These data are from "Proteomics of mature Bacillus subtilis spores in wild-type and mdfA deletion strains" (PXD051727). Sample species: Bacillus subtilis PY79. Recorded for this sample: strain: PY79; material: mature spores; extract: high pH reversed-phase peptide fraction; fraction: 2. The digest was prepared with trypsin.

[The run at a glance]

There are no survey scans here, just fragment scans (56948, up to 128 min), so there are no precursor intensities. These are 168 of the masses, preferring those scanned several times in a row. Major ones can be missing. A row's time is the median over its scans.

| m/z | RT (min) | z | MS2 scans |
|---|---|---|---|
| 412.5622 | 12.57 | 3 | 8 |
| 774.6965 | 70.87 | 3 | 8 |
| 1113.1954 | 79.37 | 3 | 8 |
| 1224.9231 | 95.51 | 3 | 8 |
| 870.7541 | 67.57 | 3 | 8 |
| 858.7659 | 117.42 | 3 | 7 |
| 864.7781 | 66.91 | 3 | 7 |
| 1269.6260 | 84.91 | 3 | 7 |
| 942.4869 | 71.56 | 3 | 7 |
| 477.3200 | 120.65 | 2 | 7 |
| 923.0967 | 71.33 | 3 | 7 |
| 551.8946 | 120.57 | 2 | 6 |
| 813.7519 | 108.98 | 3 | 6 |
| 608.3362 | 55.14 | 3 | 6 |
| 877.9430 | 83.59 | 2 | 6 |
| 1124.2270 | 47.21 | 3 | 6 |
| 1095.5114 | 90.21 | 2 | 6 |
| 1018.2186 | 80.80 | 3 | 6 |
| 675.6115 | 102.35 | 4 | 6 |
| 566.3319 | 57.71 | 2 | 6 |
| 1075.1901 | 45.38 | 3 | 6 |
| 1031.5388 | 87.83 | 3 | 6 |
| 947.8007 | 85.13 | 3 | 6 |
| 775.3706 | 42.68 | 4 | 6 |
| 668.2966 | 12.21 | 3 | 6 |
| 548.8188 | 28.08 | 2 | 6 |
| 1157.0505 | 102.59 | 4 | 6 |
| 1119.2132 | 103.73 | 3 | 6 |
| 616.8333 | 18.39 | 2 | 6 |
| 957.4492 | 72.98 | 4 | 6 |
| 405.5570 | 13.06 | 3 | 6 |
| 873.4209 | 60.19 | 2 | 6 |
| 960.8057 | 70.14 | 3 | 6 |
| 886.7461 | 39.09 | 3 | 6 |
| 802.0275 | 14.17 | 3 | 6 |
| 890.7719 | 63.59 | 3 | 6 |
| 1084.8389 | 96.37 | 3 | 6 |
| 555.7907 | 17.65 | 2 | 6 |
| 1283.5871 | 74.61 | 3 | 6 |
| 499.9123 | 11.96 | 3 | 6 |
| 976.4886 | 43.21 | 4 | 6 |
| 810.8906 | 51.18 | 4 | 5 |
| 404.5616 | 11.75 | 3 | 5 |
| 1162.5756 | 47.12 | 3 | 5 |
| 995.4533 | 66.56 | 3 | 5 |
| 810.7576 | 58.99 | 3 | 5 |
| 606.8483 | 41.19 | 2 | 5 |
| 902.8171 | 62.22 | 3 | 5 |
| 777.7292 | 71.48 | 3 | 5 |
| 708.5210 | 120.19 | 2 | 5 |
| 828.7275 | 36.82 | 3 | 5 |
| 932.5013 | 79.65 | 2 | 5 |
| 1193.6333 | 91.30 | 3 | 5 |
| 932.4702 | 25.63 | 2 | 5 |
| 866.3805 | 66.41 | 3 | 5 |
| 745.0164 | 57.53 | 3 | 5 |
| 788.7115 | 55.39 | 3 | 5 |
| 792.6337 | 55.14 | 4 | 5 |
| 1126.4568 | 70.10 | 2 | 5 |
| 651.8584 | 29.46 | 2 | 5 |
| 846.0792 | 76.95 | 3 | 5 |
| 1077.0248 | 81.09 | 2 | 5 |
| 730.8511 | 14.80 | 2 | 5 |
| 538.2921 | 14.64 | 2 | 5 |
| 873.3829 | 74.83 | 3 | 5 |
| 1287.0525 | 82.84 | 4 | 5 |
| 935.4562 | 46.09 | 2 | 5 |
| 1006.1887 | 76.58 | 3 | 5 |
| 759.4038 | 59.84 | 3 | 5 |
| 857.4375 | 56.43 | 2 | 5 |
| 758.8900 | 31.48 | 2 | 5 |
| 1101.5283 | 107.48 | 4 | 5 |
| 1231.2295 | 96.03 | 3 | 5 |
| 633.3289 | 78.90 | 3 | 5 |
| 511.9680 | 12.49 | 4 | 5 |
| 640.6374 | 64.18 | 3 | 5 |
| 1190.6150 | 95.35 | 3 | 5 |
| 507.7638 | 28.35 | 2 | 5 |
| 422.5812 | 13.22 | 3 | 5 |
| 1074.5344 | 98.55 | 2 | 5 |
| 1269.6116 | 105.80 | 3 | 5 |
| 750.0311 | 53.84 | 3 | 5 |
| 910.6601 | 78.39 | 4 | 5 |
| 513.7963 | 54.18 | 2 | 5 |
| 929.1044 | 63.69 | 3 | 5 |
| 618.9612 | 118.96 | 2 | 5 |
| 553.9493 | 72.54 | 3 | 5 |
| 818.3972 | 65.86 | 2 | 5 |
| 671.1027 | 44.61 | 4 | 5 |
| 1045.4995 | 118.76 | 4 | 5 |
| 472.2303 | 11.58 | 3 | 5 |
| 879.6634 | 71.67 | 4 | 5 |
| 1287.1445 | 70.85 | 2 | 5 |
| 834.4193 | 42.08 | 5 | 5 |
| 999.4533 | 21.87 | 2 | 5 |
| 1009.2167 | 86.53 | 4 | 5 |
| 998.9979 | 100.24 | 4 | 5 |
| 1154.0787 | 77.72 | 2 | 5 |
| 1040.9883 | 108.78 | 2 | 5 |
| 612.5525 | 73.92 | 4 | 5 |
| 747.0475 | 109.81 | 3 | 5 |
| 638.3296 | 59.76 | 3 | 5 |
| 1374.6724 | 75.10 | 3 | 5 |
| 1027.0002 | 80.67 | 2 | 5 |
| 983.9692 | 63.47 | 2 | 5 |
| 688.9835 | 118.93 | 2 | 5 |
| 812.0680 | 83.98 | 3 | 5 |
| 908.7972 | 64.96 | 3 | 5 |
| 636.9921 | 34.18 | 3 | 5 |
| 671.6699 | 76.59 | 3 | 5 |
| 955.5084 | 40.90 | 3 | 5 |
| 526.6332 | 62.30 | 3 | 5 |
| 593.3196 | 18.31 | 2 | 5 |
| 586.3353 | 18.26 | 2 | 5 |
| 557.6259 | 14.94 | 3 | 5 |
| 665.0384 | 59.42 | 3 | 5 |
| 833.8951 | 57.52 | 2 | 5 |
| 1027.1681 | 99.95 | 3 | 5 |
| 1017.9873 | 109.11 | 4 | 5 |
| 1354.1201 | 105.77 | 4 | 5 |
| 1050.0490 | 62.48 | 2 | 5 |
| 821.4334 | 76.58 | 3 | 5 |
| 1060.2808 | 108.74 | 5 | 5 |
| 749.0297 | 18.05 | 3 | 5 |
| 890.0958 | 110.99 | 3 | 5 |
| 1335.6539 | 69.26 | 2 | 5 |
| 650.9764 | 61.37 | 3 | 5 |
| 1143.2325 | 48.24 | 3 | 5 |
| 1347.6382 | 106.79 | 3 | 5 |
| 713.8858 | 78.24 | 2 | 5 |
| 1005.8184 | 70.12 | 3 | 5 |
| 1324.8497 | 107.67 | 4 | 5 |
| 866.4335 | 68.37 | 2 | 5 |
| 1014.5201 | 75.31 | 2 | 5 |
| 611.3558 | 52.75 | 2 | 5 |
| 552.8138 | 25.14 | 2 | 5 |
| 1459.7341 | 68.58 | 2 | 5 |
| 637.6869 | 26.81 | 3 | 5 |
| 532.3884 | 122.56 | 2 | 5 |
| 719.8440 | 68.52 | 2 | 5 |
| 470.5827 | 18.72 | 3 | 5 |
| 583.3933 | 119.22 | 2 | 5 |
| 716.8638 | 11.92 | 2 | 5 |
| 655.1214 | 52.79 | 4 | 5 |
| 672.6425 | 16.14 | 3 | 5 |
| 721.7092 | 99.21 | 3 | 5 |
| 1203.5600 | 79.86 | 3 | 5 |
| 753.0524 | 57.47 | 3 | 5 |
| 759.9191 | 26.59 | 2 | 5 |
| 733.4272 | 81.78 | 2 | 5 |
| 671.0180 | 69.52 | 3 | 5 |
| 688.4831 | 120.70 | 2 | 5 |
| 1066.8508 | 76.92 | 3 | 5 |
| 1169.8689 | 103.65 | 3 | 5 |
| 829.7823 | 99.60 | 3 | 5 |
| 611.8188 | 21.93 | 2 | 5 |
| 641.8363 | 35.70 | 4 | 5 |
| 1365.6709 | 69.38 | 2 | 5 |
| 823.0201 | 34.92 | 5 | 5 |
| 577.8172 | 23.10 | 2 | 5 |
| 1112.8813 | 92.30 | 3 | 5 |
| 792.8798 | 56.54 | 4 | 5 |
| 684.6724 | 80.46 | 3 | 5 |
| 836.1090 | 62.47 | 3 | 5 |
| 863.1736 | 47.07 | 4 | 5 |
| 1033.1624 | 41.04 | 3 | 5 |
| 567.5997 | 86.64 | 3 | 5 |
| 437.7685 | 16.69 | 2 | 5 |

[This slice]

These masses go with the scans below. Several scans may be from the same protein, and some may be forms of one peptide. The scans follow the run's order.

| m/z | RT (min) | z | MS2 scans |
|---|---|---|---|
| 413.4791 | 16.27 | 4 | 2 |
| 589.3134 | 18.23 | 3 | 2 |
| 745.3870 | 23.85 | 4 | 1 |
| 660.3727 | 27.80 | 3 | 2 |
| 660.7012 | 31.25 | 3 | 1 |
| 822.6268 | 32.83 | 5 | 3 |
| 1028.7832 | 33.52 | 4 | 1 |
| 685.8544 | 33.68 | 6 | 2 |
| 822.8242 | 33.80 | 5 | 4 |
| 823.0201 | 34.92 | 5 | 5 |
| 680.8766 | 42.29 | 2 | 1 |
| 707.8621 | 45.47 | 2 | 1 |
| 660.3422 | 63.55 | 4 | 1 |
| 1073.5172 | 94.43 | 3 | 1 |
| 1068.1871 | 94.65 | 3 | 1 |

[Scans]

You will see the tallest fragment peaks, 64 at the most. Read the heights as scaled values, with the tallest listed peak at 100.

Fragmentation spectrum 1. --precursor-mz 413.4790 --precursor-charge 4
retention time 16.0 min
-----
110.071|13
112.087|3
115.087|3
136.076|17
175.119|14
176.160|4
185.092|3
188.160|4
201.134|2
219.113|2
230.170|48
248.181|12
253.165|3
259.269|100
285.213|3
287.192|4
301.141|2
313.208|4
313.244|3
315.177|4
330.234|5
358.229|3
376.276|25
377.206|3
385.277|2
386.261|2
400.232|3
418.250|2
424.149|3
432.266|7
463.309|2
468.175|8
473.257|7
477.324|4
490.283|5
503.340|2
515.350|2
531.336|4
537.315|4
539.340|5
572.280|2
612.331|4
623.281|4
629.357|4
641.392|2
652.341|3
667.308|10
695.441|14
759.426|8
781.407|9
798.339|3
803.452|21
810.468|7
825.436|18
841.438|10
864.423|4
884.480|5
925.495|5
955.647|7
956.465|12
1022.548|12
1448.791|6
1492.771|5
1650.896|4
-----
Call: [TMT6plex]-GADRPDDYK[TMT6plex]R
Reliability: 0.99
From: Uncharacterized protein YozQ (yozQ, Q7WY68)
Peaks accounted for: {"imm. R-NH3": 112.087, "imm. Y": 136.076, "y1": 175.119, "intact tag": 230.170, "b1": 287.192, "a2": 330.234, "b2": 358.229, "b3": 473.257, "y2-NH3": 515.350, "b4-NH3": 612.331, "b4": 629.357, "y3": 695.441, "y4": 810.468, "b6": 841.438, "y5": 925.495, "b7": 956.465, "y6": 1022.548, "precursor": 1650.896}

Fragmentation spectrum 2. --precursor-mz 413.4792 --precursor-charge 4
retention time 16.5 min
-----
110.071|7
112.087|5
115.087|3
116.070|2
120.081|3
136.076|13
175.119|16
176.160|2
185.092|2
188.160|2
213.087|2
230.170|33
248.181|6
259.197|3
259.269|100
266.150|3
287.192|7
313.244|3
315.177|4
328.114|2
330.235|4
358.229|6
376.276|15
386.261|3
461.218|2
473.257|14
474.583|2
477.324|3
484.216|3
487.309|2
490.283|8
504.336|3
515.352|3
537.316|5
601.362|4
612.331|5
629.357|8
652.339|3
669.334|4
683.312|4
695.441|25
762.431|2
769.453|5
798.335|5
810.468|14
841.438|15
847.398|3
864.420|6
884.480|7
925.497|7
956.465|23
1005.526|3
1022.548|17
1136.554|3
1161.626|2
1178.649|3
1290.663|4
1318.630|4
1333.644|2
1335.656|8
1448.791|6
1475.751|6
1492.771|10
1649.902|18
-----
Same precursor as scan 1 and at about the same time. The peaks in common include that scan's b4, b6, b7, y1, y3, y4, y5 and y6.
Call: [TMT6plex]-GADRPDDYK[TMT6plex]R
Reliability: 0.99
From: Uncharacterized protein YozQ (yozQ, Q7WY68)
Peaks accounted for: {"imm. R-NH3": 112.087, "imm. Y": 136.076, "y1": 175.119, "intact tag": 230.170, "a1": 259.197, "b1": 287.192, "int(PDD)": 328.114, "a2": 330.235, "b2": 358.229, "b3": 473.257, "int(DRPD)": 484.216, "y2-NH3": 515.352, "a4": 601.362, "b4-NH3": 612.331, "b4": 629.357, "y3": 695.441, "y4": 810.468, "b6": 841.438, "y5": 925.497, "b7": 956.465, "y6-NH3": 1005.526, "y6": 1022.548, "y7-NH3": 1161.626, "y7": 1178.649}

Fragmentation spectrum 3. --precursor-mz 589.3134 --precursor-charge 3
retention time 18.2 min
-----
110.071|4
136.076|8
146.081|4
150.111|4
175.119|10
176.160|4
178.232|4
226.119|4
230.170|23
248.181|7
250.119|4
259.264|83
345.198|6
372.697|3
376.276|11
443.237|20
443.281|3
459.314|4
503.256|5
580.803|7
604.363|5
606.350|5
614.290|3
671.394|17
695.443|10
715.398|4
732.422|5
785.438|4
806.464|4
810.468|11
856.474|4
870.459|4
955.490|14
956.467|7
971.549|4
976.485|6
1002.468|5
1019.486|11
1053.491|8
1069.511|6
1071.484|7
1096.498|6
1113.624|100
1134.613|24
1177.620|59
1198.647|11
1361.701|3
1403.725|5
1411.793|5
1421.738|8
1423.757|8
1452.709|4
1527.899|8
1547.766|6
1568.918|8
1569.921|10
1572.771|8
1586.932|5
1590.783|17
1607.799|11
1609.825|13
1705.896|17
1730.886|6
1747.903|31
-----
Call: [TMT6plex]-N[Deamidated]GADRPDDYK[TMT6plex]R
Reliability: 0.45
From: Uncharacterized protein YozQ (yozQ, Q7WY68), if the peptide is right
Peaks accounted for: {"imm. Y": 136.076, "y1": 175.119, "intact tag": 230.170, "b1": 345.198, "b5^2": 372.697, "y3": 695.443, "y4": 810.468, "b7": 956.467, "b8-H2O": 1053.491, "b8": 1071.484, "y10-H2O": 1403.725, "y10": 1421.738}

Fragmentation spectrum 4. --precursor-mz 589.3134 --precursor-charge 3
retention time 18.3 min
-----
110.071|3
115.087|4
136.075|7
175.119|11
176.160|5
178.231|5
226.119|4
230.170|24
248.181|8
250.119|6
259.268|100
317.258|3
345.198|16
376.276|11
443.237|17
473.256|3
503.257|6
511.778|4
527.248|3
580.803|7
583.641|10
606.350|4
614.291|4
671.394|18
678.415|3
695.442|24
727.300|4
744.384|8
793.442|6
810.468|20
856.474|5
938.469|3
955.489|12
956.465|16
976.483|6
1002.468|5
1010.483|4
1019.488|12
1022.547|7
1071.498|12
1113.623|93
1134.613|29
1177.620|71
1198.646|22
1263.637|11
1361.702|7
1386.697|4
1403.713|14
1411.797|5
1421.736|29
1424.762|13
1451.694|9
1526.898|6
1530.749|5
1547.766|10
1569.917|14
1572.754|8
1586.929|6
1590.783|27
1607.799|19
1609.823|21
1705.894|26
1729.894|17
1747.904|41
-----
Against scan 2, this peptide measures about 115.03 Da heavier. Shared peaks include that scan's y1, y3, y4 and y6. Moved by the same mass: scan 2's b2 to 473.256 (b3 here), b4 to 744.384 (b5 here), b6 to 956.465 (b7 here), b7 to 1071.498 (b8 here).
Call: [TMT6plex]-N[Deamidated]GADRPDDYK[TMT6plex]R
Reliability: 0.99
From: Uncharacterized protein YozQ (yozQ, Q7WY68)
Peaks accounted for: {"imm. Y": 136.075, "y1": 175.119, "intact tag": 230.170, "b1": 345.198, "b3": 473.256, "y6^2": 511.778, "b8-H2O^2": 527.248, "precursor-NH3^3": 583.641, "y3-NH3": 678.415, "y3": 695.442, "b5": 744.384, "y4-NH3": 793.442, "y4": 810.468, "b7": 956.465, "y6": 1022.547, "b8": 1071.498, "y10-H2O": 1403.713, "y10": 1421.736}

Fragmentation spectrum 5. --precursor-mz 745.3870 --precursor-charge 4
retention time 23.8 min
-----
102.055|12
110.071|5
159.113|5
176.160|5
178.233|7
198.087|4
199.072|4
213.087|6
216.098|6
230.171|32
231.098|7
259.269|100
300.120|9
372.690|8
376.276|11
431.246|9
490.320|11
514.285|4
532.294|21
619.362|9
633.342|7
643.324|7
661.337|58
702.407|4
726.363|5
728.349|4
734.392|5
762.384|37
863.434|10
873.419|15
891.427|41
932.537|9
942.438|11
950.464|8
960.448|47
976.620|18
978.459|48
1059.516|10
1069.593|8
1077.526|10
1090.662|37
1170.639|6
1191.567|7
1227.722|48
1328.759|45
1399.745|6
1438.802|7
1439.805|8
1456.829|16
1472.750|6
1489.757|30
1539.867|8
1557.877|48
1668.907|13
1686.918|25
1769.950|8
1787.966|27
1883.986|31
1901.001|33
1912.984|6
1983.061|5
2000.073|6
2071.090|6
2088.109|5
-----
Call: [TMT6plex]-SNTETESVNTETQTHNK[TMT6plex]ENK[TMT6plex]
Reliability: 0.99
From: Uncharacterized protein YozQ (yozQ, Q7WY68)
Peaks accounted for: {"imm. E": 102.055, "imm. H": 110.071, "int(NT-H2O)": 198.087, "int(TE-H2O)": 213.087, "int(NT)": 216.098, "intact tag": 230.171, "int(TE)": 231.098, "y1": 376.276, "b2": 431.246, "y2": 490.320, "b3-H2O": 514.285, "b3": 532.294, "y3": 619.362, "a4": 633.342, "b4-H2O": 643.324, "b4": 661.337, "a5": 734.392, "b5": 762.384, "a6": 863.434, "b6-H2O": 873.419, "b6": 891.427, "a7": 950.464, "b7-H2O": 960.448, "y4": 976.620, "b7": 978.459, "b8-H2O": 1059.516, "b8": 1077.526, "y5": 1090.662, "b9": 1191.567, "y6": 1227.722, "y7": 1328.759, "y8-NH3": 1439.805, "y8": 1456.829, "y9-H2O": 1539.867, "y9": 1557.877, "y10-H2O": 1668.907, "y10": 1686.918, "y11-H2O": 1769.950, "y11": 1787.966, "y12-H2O": 1883.986, "y13-H2O": 1983.061, "y14-NH3": 2071.090, "y14": 2088.109}

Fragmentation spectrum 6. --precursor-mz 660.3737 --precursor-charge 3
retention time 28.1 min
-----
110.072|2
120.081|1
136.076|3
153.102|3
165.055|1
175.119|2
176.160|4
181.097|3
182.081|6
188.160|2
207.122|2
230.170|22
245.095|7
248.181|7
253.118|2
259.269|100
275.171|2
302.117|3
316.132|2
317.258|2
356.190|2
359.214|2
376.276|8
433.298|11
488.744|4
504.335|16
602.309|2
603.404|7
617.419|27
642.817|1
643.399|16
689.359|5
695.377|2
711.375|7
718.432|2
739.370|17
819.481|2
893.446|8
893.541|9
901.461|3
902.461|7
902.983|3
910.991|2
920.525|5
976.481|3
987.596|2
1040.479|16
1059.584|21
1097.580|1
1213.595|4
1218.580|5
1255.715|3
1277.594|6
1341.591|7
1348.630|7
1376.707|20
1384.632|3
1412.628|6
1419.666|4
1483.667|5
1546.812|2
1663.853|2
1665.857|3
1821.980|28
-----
Call: [TMT6plex]-ENK[TMT6plex]NDTTDVAGK[TMT6plex]
Reliability: 0.99
From: Uncharacterized protein YozQ (yozQ, Q7WY68)
Peaks accounted for: {"intact tag": 230.170, "b1": 359.214, "y1": 376.276, "y2": 433.298, "y3": 504.335, "y4": 603.404, "y5": 718.432, "y6": 819.481, "y7": 920.525, "b5": 1059.584, "b8": 1376.707, "b10": 1546.812}

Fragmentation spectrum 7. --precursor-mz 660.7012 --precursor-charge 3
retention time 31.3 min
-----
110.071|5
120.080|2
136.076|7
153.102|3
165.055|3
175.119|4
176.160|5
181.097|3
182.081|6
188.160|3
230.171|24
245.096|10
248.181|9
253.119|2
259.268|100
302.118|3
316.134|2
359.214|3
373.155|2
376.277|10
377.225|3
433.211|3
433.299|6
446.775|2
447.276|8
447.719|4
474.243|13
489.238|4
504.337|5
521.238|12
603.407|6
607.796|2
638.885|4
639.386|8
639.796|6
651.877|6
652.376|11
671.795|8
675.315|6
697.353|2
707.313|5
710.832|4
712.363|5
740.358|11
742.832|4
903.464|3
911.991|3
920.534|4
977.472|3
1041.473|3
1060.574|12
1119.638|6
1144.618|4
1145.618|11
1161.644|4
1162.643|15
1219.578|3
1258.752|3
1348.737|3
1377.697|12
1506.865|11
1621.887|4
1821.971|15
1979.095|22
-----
Compared with scan 6, this peptide measures about 0.98 Da heavier. Shared peaks include that scan's b1, y1, y2, y3, y4 and y7. Shifted by that mass: that scan's b5 to 1060.574, b8 to 1377.697.
Call: [TMT6plex]-EN[Deamidated]K[TMT6plex]NDTTDVAGK[TMT6plex]
Reliability: 0.98
From: Uncharacterized protein YozQ (yozQ, Q7WY68)
Peaks accounted for: {"intact tag": 230.171, "b1": 359.214, "y1": 376.277, "y2": 433.299, "b2": 474.243, "y3": 504.337, "y4": 603.407, "y7": 920.534, "b5": 1060.574, "b8": 1377.697, "y10": 1506.865, "y11": 1621.887}

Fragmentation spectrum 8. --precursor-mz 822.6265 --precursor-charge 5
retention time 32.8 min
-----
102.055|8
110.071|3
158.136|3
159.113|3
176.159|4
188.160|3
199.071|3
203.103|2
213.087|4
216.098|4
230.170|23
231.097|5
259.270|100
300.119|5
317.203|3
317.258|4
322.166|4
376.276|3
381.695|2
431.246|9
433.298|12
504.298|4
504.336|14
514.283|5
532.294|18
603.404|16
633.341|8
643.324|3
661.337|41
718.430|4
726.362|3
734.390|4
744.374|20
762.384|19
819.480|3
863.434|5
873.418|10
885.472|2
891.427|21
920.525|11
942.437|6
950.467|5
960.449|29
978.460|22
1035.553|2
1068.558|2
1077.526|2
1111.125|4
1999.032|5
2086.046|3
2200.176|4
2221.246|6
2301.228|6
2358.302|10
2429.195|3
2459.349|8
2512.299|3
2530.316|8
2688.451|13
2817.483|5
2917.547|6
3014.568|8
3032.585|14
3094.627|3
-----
Compared with scan 5, the neutral mass is about 1130.58 Da heavier. Shared peaks include scan 5's b2, b3, b4, b5, b6, b7, b8 and y1. Moved by the same mass: that scan's y5 to 2221.246 (y14 here), y6 to 2358.302 (y15 here), y7 to 2459.349 (y16 here), y9 to 2688.451 (y18 here), y10 to 2817.483 (y19 here).
Call: [TMT6plex]-SNTETESVNTETQTHNK[TMT6plex]ENK[TMT6plex]NDTTDVAGK[TMT6plex]
Reliability: 0.99
From: Uncharacterized protein YozQ (yozQ, Q7WY68)
Peaks accounted for: {"imm. E": 102.055, "imm. H": 110.071, "int(TT)": 203.103, "int(TE-H2O)": 213.087, "int(NT)": 216.098, "intact tag": 230.170, "int(TE)": 231.097, "b1": 317.203, "y1": 376.276, "b2": 431.246, "y2": 433.298, "a3": 504.298, "y3": 504.336, "b3-H2O": 514.283, "b3": 532.294, "y4": 603.404, "a4": 633.341, "b4-H2O": 643.324, "b4": 661.337, "y5": 718.430, "a5": 734.390, "b5-H2O": 744.374, "b5": 762.384, "y6": 819.480, "a6": 863.434, "b6-H2O": 873.418, "b6": 891.427, "y7": 920.525, "a7": 950.467, "b7-H2O": 960.449, "b7": 978.460, "y8": 1035.553, "b8": 1077.526, "y14^2": 1111.125, "y14": 2221.246, "y15": 2358.302, "y16": 2459.349, "y18": 2688.451, "y19": 2817.483, "y21-H2O": 3014.568, "y21": 3032.585}

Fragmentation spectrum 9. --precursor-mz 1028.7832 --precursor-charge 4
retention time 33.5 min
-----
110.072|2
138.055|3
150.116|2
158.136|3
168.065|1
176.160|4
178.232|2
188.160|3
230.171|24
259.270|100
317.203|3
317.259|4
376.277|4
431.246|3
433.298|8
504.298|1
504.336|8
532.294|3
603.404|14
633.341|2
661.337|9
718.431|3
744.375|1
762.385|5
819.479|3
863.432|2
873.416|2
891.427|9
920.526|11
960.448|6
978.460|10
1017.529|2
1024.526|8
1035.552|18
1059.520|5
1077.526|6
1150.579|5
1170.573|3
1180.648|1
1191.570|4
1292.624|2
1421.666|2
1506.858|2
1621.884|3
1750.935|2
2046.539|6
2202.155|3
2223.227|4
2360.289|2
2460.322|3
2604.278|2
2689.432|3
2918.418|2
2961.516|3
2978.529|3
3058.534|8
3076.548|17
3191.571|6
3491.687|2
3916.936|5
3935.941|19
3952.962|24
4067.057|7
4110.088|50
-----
Call: [TMT6plex]-SNTETESVNTETQTHNK[TMT6plex]ENK[TMT6plex]N[Deamidated]DTTDVAGK[TMT6plex] selected as M+2
Reliability: 0.75
Competing matches: [TMT6plex]-SNTETESVNTETQTHNK[TMT6plex]EN[Deamidated]K[TMT6plex]NDTTDVAGK[TMT6plex] selected as M+2, probability 0.15
From: Uncharacterized protein YozQ (yozQ, Q7WY68)
Peaks accounted for, taking the likeliest candidate: {"imm. H": 110.072, "intact tag": 230.171, "b1": 317.203, "y1": 376.277, "b2": 431.246, "y2": 433.298, "a3": 504.298, "y3": 504.336, "b3": 532.294, "y4": 603.404, "a4": 633.341, "b4": 661.337, "y5": 718.431, "b5-H2O": 744.375, "b5": 762.385, "y6": 819.479, "a6": 863.432, "b6-H2O": 873.416, "b6": 891.427, "y7": 920.526, "b7-H2O": 960.448, "b7": 978.460, "y8": 1035.552, "b8-H2O": 1059.520, "b8": 1077.526, "y9": 1150.579, "b9": 1191.570, "b10": 1292.624, "b11": 1421.666, "y11": 1621.884, "y12": 1750.935, "y16": 2460.322, "y18": 2689.432, "b21-NH3": 3058.534, "precursor": 4110.088}

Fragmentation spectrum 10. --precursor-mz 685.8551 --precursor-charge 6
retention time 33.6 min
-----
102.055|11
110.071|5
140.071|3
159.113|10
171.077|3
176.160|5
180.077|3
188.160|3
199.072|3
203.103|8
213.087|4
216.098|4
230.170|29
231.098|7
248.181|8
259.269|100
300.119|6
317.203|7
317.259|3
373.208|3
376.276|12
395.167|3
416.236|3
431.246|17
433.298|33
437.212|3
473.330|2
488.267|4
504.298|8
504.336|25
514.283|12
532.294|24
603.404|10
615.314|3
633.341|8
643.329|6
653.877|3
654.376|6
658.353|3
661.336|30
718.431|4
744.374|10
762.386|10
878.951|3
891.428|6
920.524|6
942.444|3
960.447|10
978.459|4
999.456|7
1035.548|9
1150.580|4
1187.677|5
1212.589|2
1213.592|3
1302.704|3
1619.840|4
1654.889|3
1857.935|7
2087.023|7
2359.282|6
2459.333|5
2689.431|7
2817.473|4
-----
Compared with scan 8, this peptide measures about 0.99 Da heavier. Recurring here: that scan's b7, y1, y2, y3, y4, y5, y7 and y8. Shifted by that mass: scan 8's y15 to 2359.282, y18 to 2689.431.
Call: [TMT6plex]-SNTETESVNTETQTHNK[TMT6plex]ENK[TMT6plex]N[Deamidated]DTTDVAGK[TMT6plex]
Reliability: 0.85
From: Uncharacterized protein YozQ (yozQ, Q7WY68)
Peaks accounted for: {"imm. E": 102.055, "imm. H": 110.071, "int(TT)": 203.103, "int(TE-H2O)": 213.087, "int(NT)": 216.098, "intact tag": 230.170, "int(TE)": 231.098, "b1": 317.203, "y1": 376.276, "b2": 431.246, "y2": 433.298, "a3": 504.298, "y3": 504.336, "b3-H2O": 514.283, "b3": 532.294, "y4": 603.404, "a4": 633.341, "b4-H2O": 643.329, "b4": 661.336, "y5": 718.431, "b5-H2O": 744.374, "b5": 762.386, "b6": 891.428, "y7": 920.524, "b7-H2O": 960.447, "b7": 978.459, "y8": 1035.548, "y9": 1150.580, "y15": 2359.282, "y18": 2689.431}

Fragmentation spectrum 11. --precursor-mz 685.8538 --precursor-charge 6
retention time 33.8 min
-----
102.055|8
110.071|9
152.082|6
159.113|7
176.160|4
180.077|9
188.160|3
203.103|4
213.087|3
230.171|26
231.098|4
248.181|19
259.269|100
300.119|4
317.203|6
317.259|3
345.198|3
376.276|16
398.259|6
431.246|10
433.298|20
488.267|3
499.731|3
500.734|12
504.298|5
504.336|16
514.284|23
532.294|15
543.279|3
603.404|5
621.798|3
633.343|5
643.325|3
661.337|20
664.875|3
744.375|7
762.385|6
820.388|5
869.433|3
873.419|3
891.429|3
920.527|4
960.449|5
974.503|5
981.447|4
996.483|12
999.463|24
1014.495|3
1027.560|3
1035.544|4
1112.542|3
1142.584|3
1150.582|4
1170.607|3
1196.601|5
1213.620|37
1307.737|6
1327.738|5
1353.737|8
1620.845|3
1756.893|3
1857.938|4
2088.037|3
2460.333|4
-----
Same precursor as scan 10 and at about the same time. The peaks in common include that scan's b5, b6, y1, y2, y3, y4, y7 and y9.
Call: [TMT6plex]-SNTETESVNTETQTHNK[TMT6plex]ENK[TMT6plex]N[Deamidated]DTTDVAGK[TMT6plex]
Reliability: 0.85
From: Uncharacterized protein YozQ (yozQ, Q7WY68)
Peaks accounted for: {"imm. E": 102.055, "imm. H": 110.071, "intact tag": 230.171, "b1": 317.203, "y1": 376.276, "b2": 431.246, "y2": 433.298, "a3": 504.298, "y3": 504.336, "b3-H2O": 514.284, "b3": 532.294, "y4": 603.404, "a4": 633.343, "b4-H2O": 643.325, "b4": 661.337, "b5-H2O": 744.375, "b5": 762.385, "b6-H2O": 873.419, "b6": 891.429, "y7": 920.527, "b7-H2O": 960.449, "y9": 1150.582, "y16": 2460.333}

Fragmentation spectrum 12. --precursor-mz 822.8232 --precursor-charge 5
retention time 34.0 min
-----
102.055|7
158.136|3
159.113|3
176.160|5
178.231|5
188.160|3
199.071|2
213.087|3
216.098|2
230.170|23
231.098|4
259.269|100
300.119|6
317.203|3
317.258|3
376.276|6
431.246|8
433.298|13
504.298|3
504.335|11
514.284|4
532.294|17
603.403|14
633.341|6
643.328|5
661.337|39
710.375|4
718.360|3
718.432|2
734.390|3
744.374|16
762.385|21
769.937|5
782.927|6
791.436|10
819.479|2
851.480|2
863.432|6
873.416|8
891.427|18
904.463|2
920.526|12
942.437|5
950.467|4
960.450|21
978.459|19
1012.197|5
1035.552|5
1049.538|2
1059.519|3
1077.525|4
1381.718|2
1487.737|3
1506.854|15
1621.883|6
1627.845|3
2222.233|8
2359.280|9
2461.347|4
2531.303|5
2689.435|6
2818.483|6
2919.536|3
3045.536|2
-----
Same neutral mass as scan 11, at another charge and at about the same time. A modification may sit on another residue here, which would move the fragments between the two sites. The peaks in common include scan 11's b4, b5, b6, y1, y2, y3, y4 and y7.
Call: [TMT6plex]-SNTETESVNTETQTHNK[TMT6plex]EN[Deamidated]K[TMT6plex]NDTTDVAGK[TMT6plex]
Reliability: 0.65
Competing matches: [TMT6plex]-SNTETESVNTETQTHNK[TMT6plex]ENK[TMT6plex]N[Deamidated]DTTDVAGK[TMT6plex], probability 0.30; [TMT6plex]-SNTETESVNTETQTHN[Deamidated]K[TMT6plex]ENK[TMT6plex]NDTTDVAGK[TMT6plex], probability 0.05
The doubt is over which residue is modified.
From: Uncharacterized protein YozQ (yozQ, Q7WY68)
Peaks accounted for, taking the likeliest candidate: {"imm. E": 102.055, "int(TE-H2O)": 213.087, "int(NT)": 216.098, "intact tag": 230.170, "int(TE)": 231.098, "b1": 317.203, "y1": 376.276, "b2": 431.246, "y2": 433.298, "a3": 504.298, "y3": 504.335, "b3-H2O": 514.284, "b3": 532.294, "y4": 603.403, "a4": 633.341, "b4-H2O": 643.328, "b4": 661.337, "y5": 718.432, "a5": 734.390, "b5-H2O": 744.374, "b5": 762.385, "y6": 819.479, "a6": 863.432, "b6-H2O": 873.416, "b6": 891.427, "y7": 920.526, "a7": 950.467, "b7-H2O": 960.450, "b7": 978.459, "y8": 1035.552, "a8": 1049.538, "b8-H2O": 1059.519, "b8": 1077.525, "y10": 1506.854, "y11": 1621.883, "y14": 2222.233, "y15": 2359.280, "y18": 2689.435, "y19": 2818.483, "y20": 2919.536}

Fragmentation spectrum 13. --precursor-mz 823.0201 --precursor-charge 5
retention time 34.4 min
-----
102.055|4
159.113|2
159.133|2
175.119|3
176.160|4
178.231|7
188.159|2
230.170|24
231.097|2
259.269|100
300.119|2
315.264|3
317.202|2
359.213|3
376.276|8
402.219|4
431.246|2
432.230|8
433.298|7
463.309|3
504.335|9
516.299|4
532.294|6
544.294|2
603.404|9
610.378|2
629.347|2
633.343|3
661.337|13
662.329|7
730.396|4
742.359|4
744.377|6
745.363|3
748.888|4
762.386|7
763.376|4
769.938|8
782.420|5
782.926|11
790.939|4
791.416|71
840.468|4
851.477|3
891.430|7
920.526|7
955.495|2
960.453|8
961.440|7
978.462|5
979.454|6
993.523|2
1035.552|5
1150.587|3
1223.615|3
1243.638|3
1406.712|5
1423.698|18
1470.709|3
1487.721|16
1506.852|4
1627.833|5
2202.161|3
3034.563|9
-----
Call: [TMT6plex]-SNTETESVNTETQTHN[Deamidated]K[TMT6plex]ENK[TMT6plex]N[Deamidated]DTTDVAGK[TMT6plex]
Reliability: 0.25
Competing matches: [TMT6plex]-SNTETESVN[Deamidated]TETQTHNK[TMT6plex]ENK[TMT6plex]N[Deamidated]DTTDVAGK[TMT6plex], probability 0.20; [TMT6plex]-SNTETESVNTETQTHNK[TMT6plex]EN[Deamidated]K[TMT6plex]N[Deamidated]DTTDVAGK[TMT6plex], probability 0.20; [TMT6plex]-SNTETESVNTETQTHN[Deamidated]K[TMT6plex]EN[Deamidated]K[TMT6plex]NDTTDVAGK[TMT6plex], probability 0.05
The doubt is over which residue is modified.
From: Uncharacterized protein YozQ (yozQ, Q7WY68), if the peptide is right
Peaks accounted for, taking the likeliest candidate: {"imm. E": 102.055, "intact tag": 230.170, "b1": 317.202, "y1": 376.276, "b2": 431.246, "y2": 433.298, "y3": 504.335, "b3": 532.294, "y4": 603.404, "a4": 633.343, "b4": 661.337, "b5-H2O": 744.377, "b5-NH3": 745.363, "b5": 762.386, "b6": 891.430, "y7": 920.526, "b7-H2O": 960.453, "b7-NH3": 961.440, "b7": 978.462, "y8": 1035.552, "y9": 1150.587, "y21": 3034.563}

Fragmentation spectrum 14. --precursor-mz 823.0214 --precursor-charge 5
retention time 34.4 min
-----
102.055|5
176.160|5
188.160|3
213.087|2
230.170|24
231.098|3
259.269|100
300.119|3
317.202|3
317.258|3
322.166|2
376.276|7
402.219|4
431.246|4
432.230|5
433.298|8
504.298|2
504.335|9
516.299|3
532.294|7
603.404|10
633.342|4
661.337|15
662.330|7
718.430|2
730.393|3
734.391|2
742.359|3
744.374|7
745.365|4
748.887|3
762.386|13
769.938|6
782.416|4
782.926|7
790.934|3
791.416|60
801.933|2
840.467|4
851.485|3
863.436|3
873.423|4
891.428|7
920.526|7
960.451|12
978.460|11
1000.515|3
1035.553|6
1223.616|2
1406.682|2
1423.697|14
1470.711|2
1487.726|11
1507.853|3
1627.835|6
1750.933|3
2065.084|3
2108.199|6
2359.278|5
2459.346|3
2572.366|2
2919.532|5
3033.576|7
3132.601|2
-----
Call: [TMT6plex]-SNTETESVNTETQTHNK[TMT6plex]ENK[TMT6plex]N[Deamidated]DTTDVAGK[TMT6plex] selected as M+1
Reliability: 0.25
Competing matches: [TMT6plex]-SNTETESVN[Deamidated]TETQTHNK[TMT6plex]ENK[TMT6plex]N[Deamidated]DTTDVAGK[TMT6plex], probability 0.25; [TMT6plex]-SNTETESVNTETQTHN[Deamidated]K[TMT6plex]ENK[TMT6plex]N[Deamidated]DTTDVAGK[TMT6plex], probability 0.15; [TMT6plex]-SNTETESVN[Deamidated]TETQTHNK[TMT6plex]EN[Deamidated]K[TMT6plex]NDTTDVAGK[TMT6plex], probability 0.10
From: Uncharacterized protein YozQ (yozQ, Q7WY68), if the peptide is right
Peaks accounted for, taking the likeliest candidate: {"imm. E": 102.055, "intact tag": 230.170, "b1": 317.202, "y1": 376.276, "b2": 431.246, "y2": 433.298, "a3": 504.298, "y3": 504.335, "b3": 532.294, "y4": 603.404, "a4": 633.342, "b4": 661.337, "y5": 718.430, "a5": 734.391, "b5-H2O": 744.374, "b5-NH3": 745.365, "b5": 762.386, "a6": 863.436, "b6-H2O": 873.423, "b6": 891.428, "y7": 920.526, "b7-H2O": 960.451, "b7": 978.460, "y8": 1035.553, "y10": 1507.853, "y12": 1750.933, "y13": 2108.199, "y15": 2359.278, "y20": 2919.532, "y21": 3033.576}

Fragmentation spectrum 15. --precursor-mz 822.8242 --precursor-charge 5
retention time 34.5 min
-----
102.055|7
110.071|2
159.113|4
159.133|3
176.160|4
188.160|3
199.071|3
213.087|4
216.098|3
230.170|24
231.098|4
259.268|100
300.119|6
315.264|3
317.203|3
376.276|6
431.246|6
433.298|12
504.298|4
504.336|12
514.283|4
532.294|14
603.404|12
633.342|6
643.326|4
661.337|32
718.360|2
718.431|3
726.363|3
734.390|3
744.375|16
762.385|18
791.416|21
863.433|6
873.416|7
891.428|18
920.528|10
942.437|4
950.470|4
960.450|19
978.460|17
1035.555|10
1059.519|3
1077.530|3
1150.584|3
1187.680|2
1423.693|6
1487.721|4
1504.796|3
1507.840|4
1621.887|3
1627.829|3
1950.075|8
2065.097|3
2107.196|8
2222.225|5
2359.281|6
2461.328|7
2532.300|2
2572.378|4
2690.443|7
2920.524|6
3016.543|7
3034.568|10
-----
Same neutral mass as scan 10, at another charge. Recurring here: that scan's y2, y3, y4, y5, y7, y8, y9 and y15.
Call: [TMT6plex]-SNTETESVNTETQTHNK[TMT6plex]ENK[TMT6plex]N[Deamidated]DTTDVAGK[TMT6plex]
Reliability: 0.95
From: Uncharacterized protein YozQ (yozQ, Q7WY68)
Peaks accounted for: {"imm. E": 102.055, "imm. H": 110.071, "int(TE-H2O)": 213.087, "int(NT)": 216.098, "intact tag": 230.170, "int(TE)": 231.098, "b1": 317.203, "y1": 376.276, "b2": 431.246, "y2": 433.298, "a3": 504.298, "y3": 504.336, "b3-H2O": 514.283, "b3": 532.294, "y4": 603.404, "a4": 633.342, "b4-H2O": 643.326, "b4": 661.337, "y5": 718.431, "a5": 734.390, "b5-H2O": 744.375, "b5": 762.385, "a6": 863.433, "b6-H2O": 873.416, "b6": 891.428, "y7": 920.528, "a7": 950.470, "b7-H2O": 960.450, "b7": 978.460, "y8": 1035.555, "b8-H2O": 1059.519, "b8": 1077.530, "y9": 1150.584, "y10": 1507.840, "y11": 1621.887, "y14": 2222.225, "y15": 2359.281, "y21-NH3": 3016.543}

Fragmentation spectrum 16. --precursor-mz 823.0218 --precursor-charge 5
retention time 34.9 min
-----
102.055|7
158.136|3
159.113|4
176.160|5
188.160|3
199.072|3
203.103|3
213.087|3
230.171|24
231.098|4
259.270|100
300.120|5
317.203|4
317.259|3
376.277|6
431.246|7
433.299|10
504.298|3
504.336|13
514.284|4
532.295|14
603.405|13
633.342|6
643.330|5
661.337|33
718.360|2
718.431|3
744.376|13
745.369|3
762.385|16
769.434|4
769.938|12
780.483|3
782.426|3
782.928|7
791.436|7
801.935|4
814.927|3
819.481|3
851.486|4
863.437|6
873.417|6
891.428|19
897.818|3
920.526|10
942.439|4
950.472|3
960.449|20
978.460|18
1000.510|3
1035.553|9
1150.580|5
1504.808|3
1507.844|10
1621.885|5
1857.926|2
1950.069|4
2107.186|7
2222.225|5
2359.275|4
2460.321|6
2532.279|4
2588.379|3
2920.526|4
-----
Call: [TMT6plex]-SNTETESVNTETQTHNK[TMT6plex]ENK[TMT6plex]N[Deamidated]DTTDVAGK[TMT6plex] selected as M+1
Reliability: 0.35
Competing matches: [TMT6plex]-SNTETESVN[Deamidated]TETQTHNK[TMT6plex]ENK[TMT6plex]N[Deamidated]DTTDVAGK[TMT6plex], probability 0.30; [TMT6plex]-SNTETESVNTETQTHN[Deamidated]K[TMT6plex]ENK[TMT6plex]N[Deamidated]DTTDVAGK[TMT6plex], probability 0.10; [TMT6plex]-SNTETESVNTETQ[Deamidated]THNK[TMT6plex]ENK[TMT6plex]N[Deamidated]DTTDVAGK[TMT6plex], probability 0.10
From: Uncharacterized protein YozQ (yozQ, Q7WY68)
Peaks accounted for, taking the likeliest candidate: {"imm. E": 102.055, "int(TT)": 203.103, "int(TE-H2O)": 213.087, "intact tag": 230.171, "int(TE)": 231.098, "b1": 317.203, "y1": 376.277, "b2": 431.246, "y2": 433.299, "a3": 504.298, "y3": 504.336, "b3-H2O": 514.284, "b3": 532.295, "y4": 603.405, "a4": 633.342, "b4-H2O": 643.330, "b4": 661.337, "y5": 718.431, "b5-H2O": 744.376, "b5": 762.385, "y6": 819.481, "a6": 863.437, "b6-H2O": 873.417, "b6": 891.428, "y7": 920.526, "a7": 950.472, "b7-H2O": 960.449, "b7": 978.460, "y8": 1035.553, "y9": 1150.580, "y10": 1507.844, "y11": 1621.885, "y14": 2222.225, "y15": 2359.275, "y16": 2460.321, "y17": 2588.379}

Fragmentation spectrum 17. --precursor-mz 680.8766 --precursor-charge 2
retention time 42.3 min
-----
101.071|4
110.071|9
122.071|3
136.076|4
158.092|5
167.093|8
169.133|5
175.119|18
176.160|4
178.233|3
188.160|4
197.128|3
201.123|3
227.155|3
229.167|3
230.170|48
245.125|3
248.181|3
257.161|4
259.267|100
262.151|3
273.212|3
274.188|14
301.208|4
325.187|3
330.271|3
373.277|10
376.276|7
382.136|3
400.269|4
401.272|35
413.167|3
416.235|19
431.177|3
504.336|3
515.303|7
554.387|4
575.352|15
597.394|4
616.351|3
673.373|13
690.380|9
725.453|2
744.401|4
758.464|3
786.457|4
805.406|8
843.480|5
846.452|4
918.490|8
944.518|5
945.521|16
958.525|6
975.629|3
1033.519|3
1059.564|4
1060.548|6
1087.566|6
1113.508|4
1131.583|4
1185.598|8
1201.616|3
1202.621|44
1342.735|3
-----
Call: [TMT6plex]-ADVTGLGNEVR selected as M+1
Reliability: 0.99
From: Spore germination protein A3 (gerAC, P07870)
Peaks accounted for: {"y1-NH3": 158.092, "y1": 175.119, "intact tag": 230.170, "y2-NH3": 257.161, "a1": 273.212, "y2": 274.188, "b1": 301.208, "b2": 416.235, "b3": 515.303, "b4": 616.351, "b5": 673.373, "y7": 744.401, "a6": 758.464, "b6": 786.457, "b7": 843.480, "y9": 944.518, "y9 isotope": 945.521}

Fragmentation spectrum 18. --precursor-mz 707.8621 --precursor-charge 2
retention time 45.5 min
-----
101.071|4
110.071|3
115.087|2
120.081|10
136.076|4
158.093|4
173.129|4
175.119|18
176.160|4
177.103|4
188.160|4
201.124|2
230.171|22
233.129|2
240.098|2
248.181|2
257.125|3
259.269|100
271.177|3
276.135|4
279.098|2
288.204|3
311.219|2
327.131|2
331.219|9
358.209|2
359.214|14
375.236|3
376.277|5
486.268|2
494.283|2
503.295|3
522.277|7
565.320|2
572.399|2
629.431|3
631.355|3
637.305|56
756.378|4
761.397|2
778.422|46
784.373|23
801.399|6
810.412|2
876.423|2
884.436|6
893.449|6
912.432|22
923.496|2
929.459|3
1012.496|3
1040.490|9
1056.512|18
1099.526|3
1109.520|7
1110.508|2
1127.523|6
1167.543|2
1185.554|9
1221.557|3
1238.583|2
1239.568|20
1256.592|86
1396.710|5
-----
Call: [TMT6plex]-EYDFQQSIR
Reliability: 0.99
From: Uncharacterized protein YozQ (yozQ, Q7WY68)
Peaks accounted for: {"imm. Q": 101.071, "imm. F": 120.081, "imm. Y": 136.076, "y1-NH3": 158.093, "int(SI-CO)": 173.129, "y1": 175.119, "int(SI)": 201.124, "intact tag": 230.171, "int(QQ)": 257.125, "y2-NH3": 271.177, "int(FQ)": 276.135, "int(YD)": 279.098, "y2": 288.204, "a1": 331.219, "y3-NH3": 358.209, "b1": 359.214, "y3": 375.236, "y4-NH3": 486.268, "a2": 494.283, "y4": 503.295, "b2": 522.277, "y5": 631.355, "b3": 637.305, "a4": 756.378, "y6-NH3": 761.397, "y6": 778.422, "b4": 784.373, "y7-NH3": 876.423, "a5": 884.436, "y7": 893.449, "b5": 912.432, "a6": 1012.496, "b6": 1040.490, "y8": 1056.512, "a7": 1099.526, "b7-H2O": 1109.520, "b7": 1127.523}

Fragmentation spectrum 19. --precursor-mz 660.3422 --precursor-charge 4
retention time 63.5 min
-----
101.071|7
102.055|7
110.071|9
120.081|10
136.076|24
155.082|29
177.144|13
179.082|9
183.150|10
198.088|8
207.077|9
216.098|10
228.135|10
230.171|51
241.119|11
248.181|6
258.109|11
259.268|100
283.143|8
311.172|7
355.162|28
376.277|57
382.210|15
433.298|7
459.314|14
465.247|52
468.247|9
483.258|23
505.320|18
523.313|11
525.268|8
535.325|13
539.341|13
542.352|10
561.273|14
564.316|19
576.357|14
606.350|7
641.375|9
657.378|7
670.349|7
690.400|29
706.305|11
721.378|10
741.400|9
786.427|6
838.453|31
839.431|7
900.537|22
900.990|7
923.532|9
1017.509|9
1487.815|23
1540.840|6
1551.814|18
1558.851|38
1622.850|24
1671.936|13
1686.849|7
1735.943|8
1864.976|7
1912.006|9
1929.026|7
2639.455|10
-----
Call: [TMT6plex]-N[Deamidated]DTTDVAGK[TMT6plex]YFEPSDYK[TMT6plex]
Reliability: 0.75
From: Uncharacterized protein YozQ (yozQ, Q7WY68), if the peptide is right
Peaks accounted for: {"imm. E": 102.055, "imm. F": 120.081, "imm. Y": 136.076, "intact tag": 230.171, "y1": 376.277, "y2": 539.341, "b3": 561.273, "y4": 741.400, "y5": 838.453}

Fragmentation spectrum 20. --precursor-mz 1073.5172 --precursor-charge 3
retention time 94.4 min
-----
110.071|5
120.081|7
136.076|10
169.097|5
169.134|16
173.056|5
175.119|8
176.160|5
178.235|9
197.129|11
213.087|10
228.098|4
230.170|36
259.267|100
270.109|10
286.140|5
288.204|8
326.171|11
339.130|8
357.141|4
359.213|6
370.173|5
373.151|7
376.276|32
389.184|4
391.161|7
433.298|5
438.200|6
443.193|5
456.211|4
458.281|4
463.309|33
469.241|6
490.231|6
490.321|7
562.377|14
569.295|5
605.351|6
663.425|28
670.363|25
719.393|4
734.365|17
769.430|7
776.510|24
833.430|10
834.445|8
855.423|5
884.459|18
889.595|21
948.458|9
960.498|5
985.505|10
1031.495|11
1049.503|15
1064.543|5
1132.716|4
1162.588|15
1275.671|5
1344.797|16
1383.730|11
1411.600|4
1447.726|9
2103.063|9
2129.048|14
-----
Call: [TMT6plex]-DIFNM[Oxidation]N[Deamidated]DEGEPASNVIYDLTENNK[TMT6plex] selected as M+1
Reliability: 0.55
Competing matches: [TMT6plex]-DIFNM[Oxidation]NDEGEPASNVIYDLTENNK[TMT6plex] selected as M+2, probability 0.10; [TMT6plex]-DIFNM[Oxidation]NDEGEPASN[Deamidated]VIYDLTENNK[TMT6plex] selected as M+1, probability 0.05
A deamidated peptide is hard to tell from a heavier isotope of the unmodified one.
From: Spore germination protein A3 (gerAC, P07870), if the peptide is right
Peaks accounted for, taking the likeliest candidate: {"imm. F": 120.081, "imm. Y": 136.076, "intact tag": 230.170, "y1": 376.276, "b2": 458.281, "y2": 490.321, "b3": 605.351, "b4": 719.393, "y5": 834.445, "b10": 1411.600}

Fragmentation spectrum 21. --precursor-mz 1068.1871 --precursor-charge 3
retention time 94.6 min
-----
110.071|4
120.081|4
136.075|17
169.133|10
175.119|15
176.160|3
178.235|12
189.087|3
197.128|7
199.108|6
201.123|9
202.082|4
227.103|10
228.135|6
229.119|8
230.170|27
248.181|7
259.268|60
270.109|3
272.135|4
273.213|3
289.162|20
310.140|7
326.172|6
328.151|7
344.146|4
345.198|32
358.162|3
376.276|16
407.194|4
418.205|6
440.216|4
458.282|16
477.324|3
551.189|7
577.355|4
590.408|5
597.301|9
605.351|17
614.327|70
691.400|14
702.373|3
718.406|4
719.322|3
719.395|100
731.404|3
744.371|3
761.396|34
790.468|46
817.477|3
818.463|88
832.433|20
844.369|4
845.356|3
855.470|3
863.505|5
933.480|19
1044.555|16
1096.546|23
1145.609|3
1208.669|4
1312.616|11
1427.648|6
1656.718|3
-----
Call: not identified

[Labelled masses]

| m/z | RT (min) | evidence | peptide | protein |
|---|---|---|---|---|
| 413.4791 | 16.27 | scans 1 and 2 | [TMT6plex]-GADRPDDYK[TMT6plex]R | yozQ |
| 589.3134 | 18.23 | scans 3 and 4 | [TMT6plex]-N[Deamidated]GADRPDDYK[TMT6plex]R | yozQ |
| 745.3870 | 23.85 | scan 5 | [TMT6plex]-SNTETESVNTETQTHNK[TMT6plex]ENK[TMT6plex] | yozQ |
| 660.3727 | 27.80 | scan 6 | [TMT6plex]-ENK[TMT6plex]NDTTDVAGK[TMT6plex] | yozQ |
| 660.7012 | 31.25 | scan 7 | [TMT6plex]-EN[Deamidated]K[TMT6plex]NDTTDVAGK[TMT6plex] | yozQ |
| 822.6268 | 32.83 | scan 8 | [TMT6plex]-SNTETESVNTETQTHNK[TMT6plex]ENK[TMT6plex]NDTTDVAGK[TMT6plex] | yozQ |
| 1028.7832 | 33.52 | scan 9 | [TMT6plex]-SNTETESVNTETQTHNK[TMT6plex]ENK[TMT6plex]N[Deamidated]DTTDVAGK[TMT6plex] selected as M+2 (uncertain) | yozQ |
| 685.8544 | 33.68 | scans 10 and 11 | [TMT6plex]-SNTETESVNTETQTHNK[TMT6plex]ENK[TMT6plex]N[Deamidated]DTTDVAGK[TMT6plex] | yozQ |
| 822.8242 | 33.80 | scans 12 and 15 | [TMT6plex]-SNTETESVNTETQTHNK[TMT6plex]ENK[TMT6plex]N[Deamidated]DTTDVAGK[TMT6plex] | yozQ |
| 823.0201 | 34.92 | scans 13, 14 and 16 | [TMT6plex]-SNTETESVNTETQTHNK[TMT6plex]ENK[TMT6plex]N[Deamidated]DTTDVAGK[TMT6plex] selected as M+1 (modification uncertain) | yozQ |
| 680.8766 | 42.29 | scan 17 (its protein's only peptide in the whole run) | [TMT6plex]-ADVTGLGNEVR selected as M+1 | gerAC (rests on one peptide) |
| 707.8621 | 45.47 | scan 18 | [TMT6plex]-EYDFQQSIR | yozQ |
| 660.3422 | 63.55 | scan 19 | [TMT6plex]-N[Deamidated]DTTDVAGK[TMT6plex]YFEPSDYK[TMT6plex] (uncertain) | yozQ, if the peptide is right |
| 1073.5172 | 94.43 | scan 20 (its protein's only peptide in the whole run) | [TMT6plex]-DIFNM[Oxidation]N[Deamidated]DEGEPASNVIYDLTENNK[TMT6plex] selected as M+1 (uncertain) | gerAC, if the peptide is right (rests on one peptide) |
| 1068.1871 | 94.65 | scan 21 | no label | - |

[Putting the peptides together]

- Scans 1, 2, 4, 5, 6, 7, 8, 9, 10, 11, 12, 15, 16 and 18: 6 peptides of Uncharacterized protein YozQ (yozQ, Q7WY68). These scans cover residues 5-15 and 22-59 of its 97 residues. Scans 3, 13, 14 and 19 may belong here too.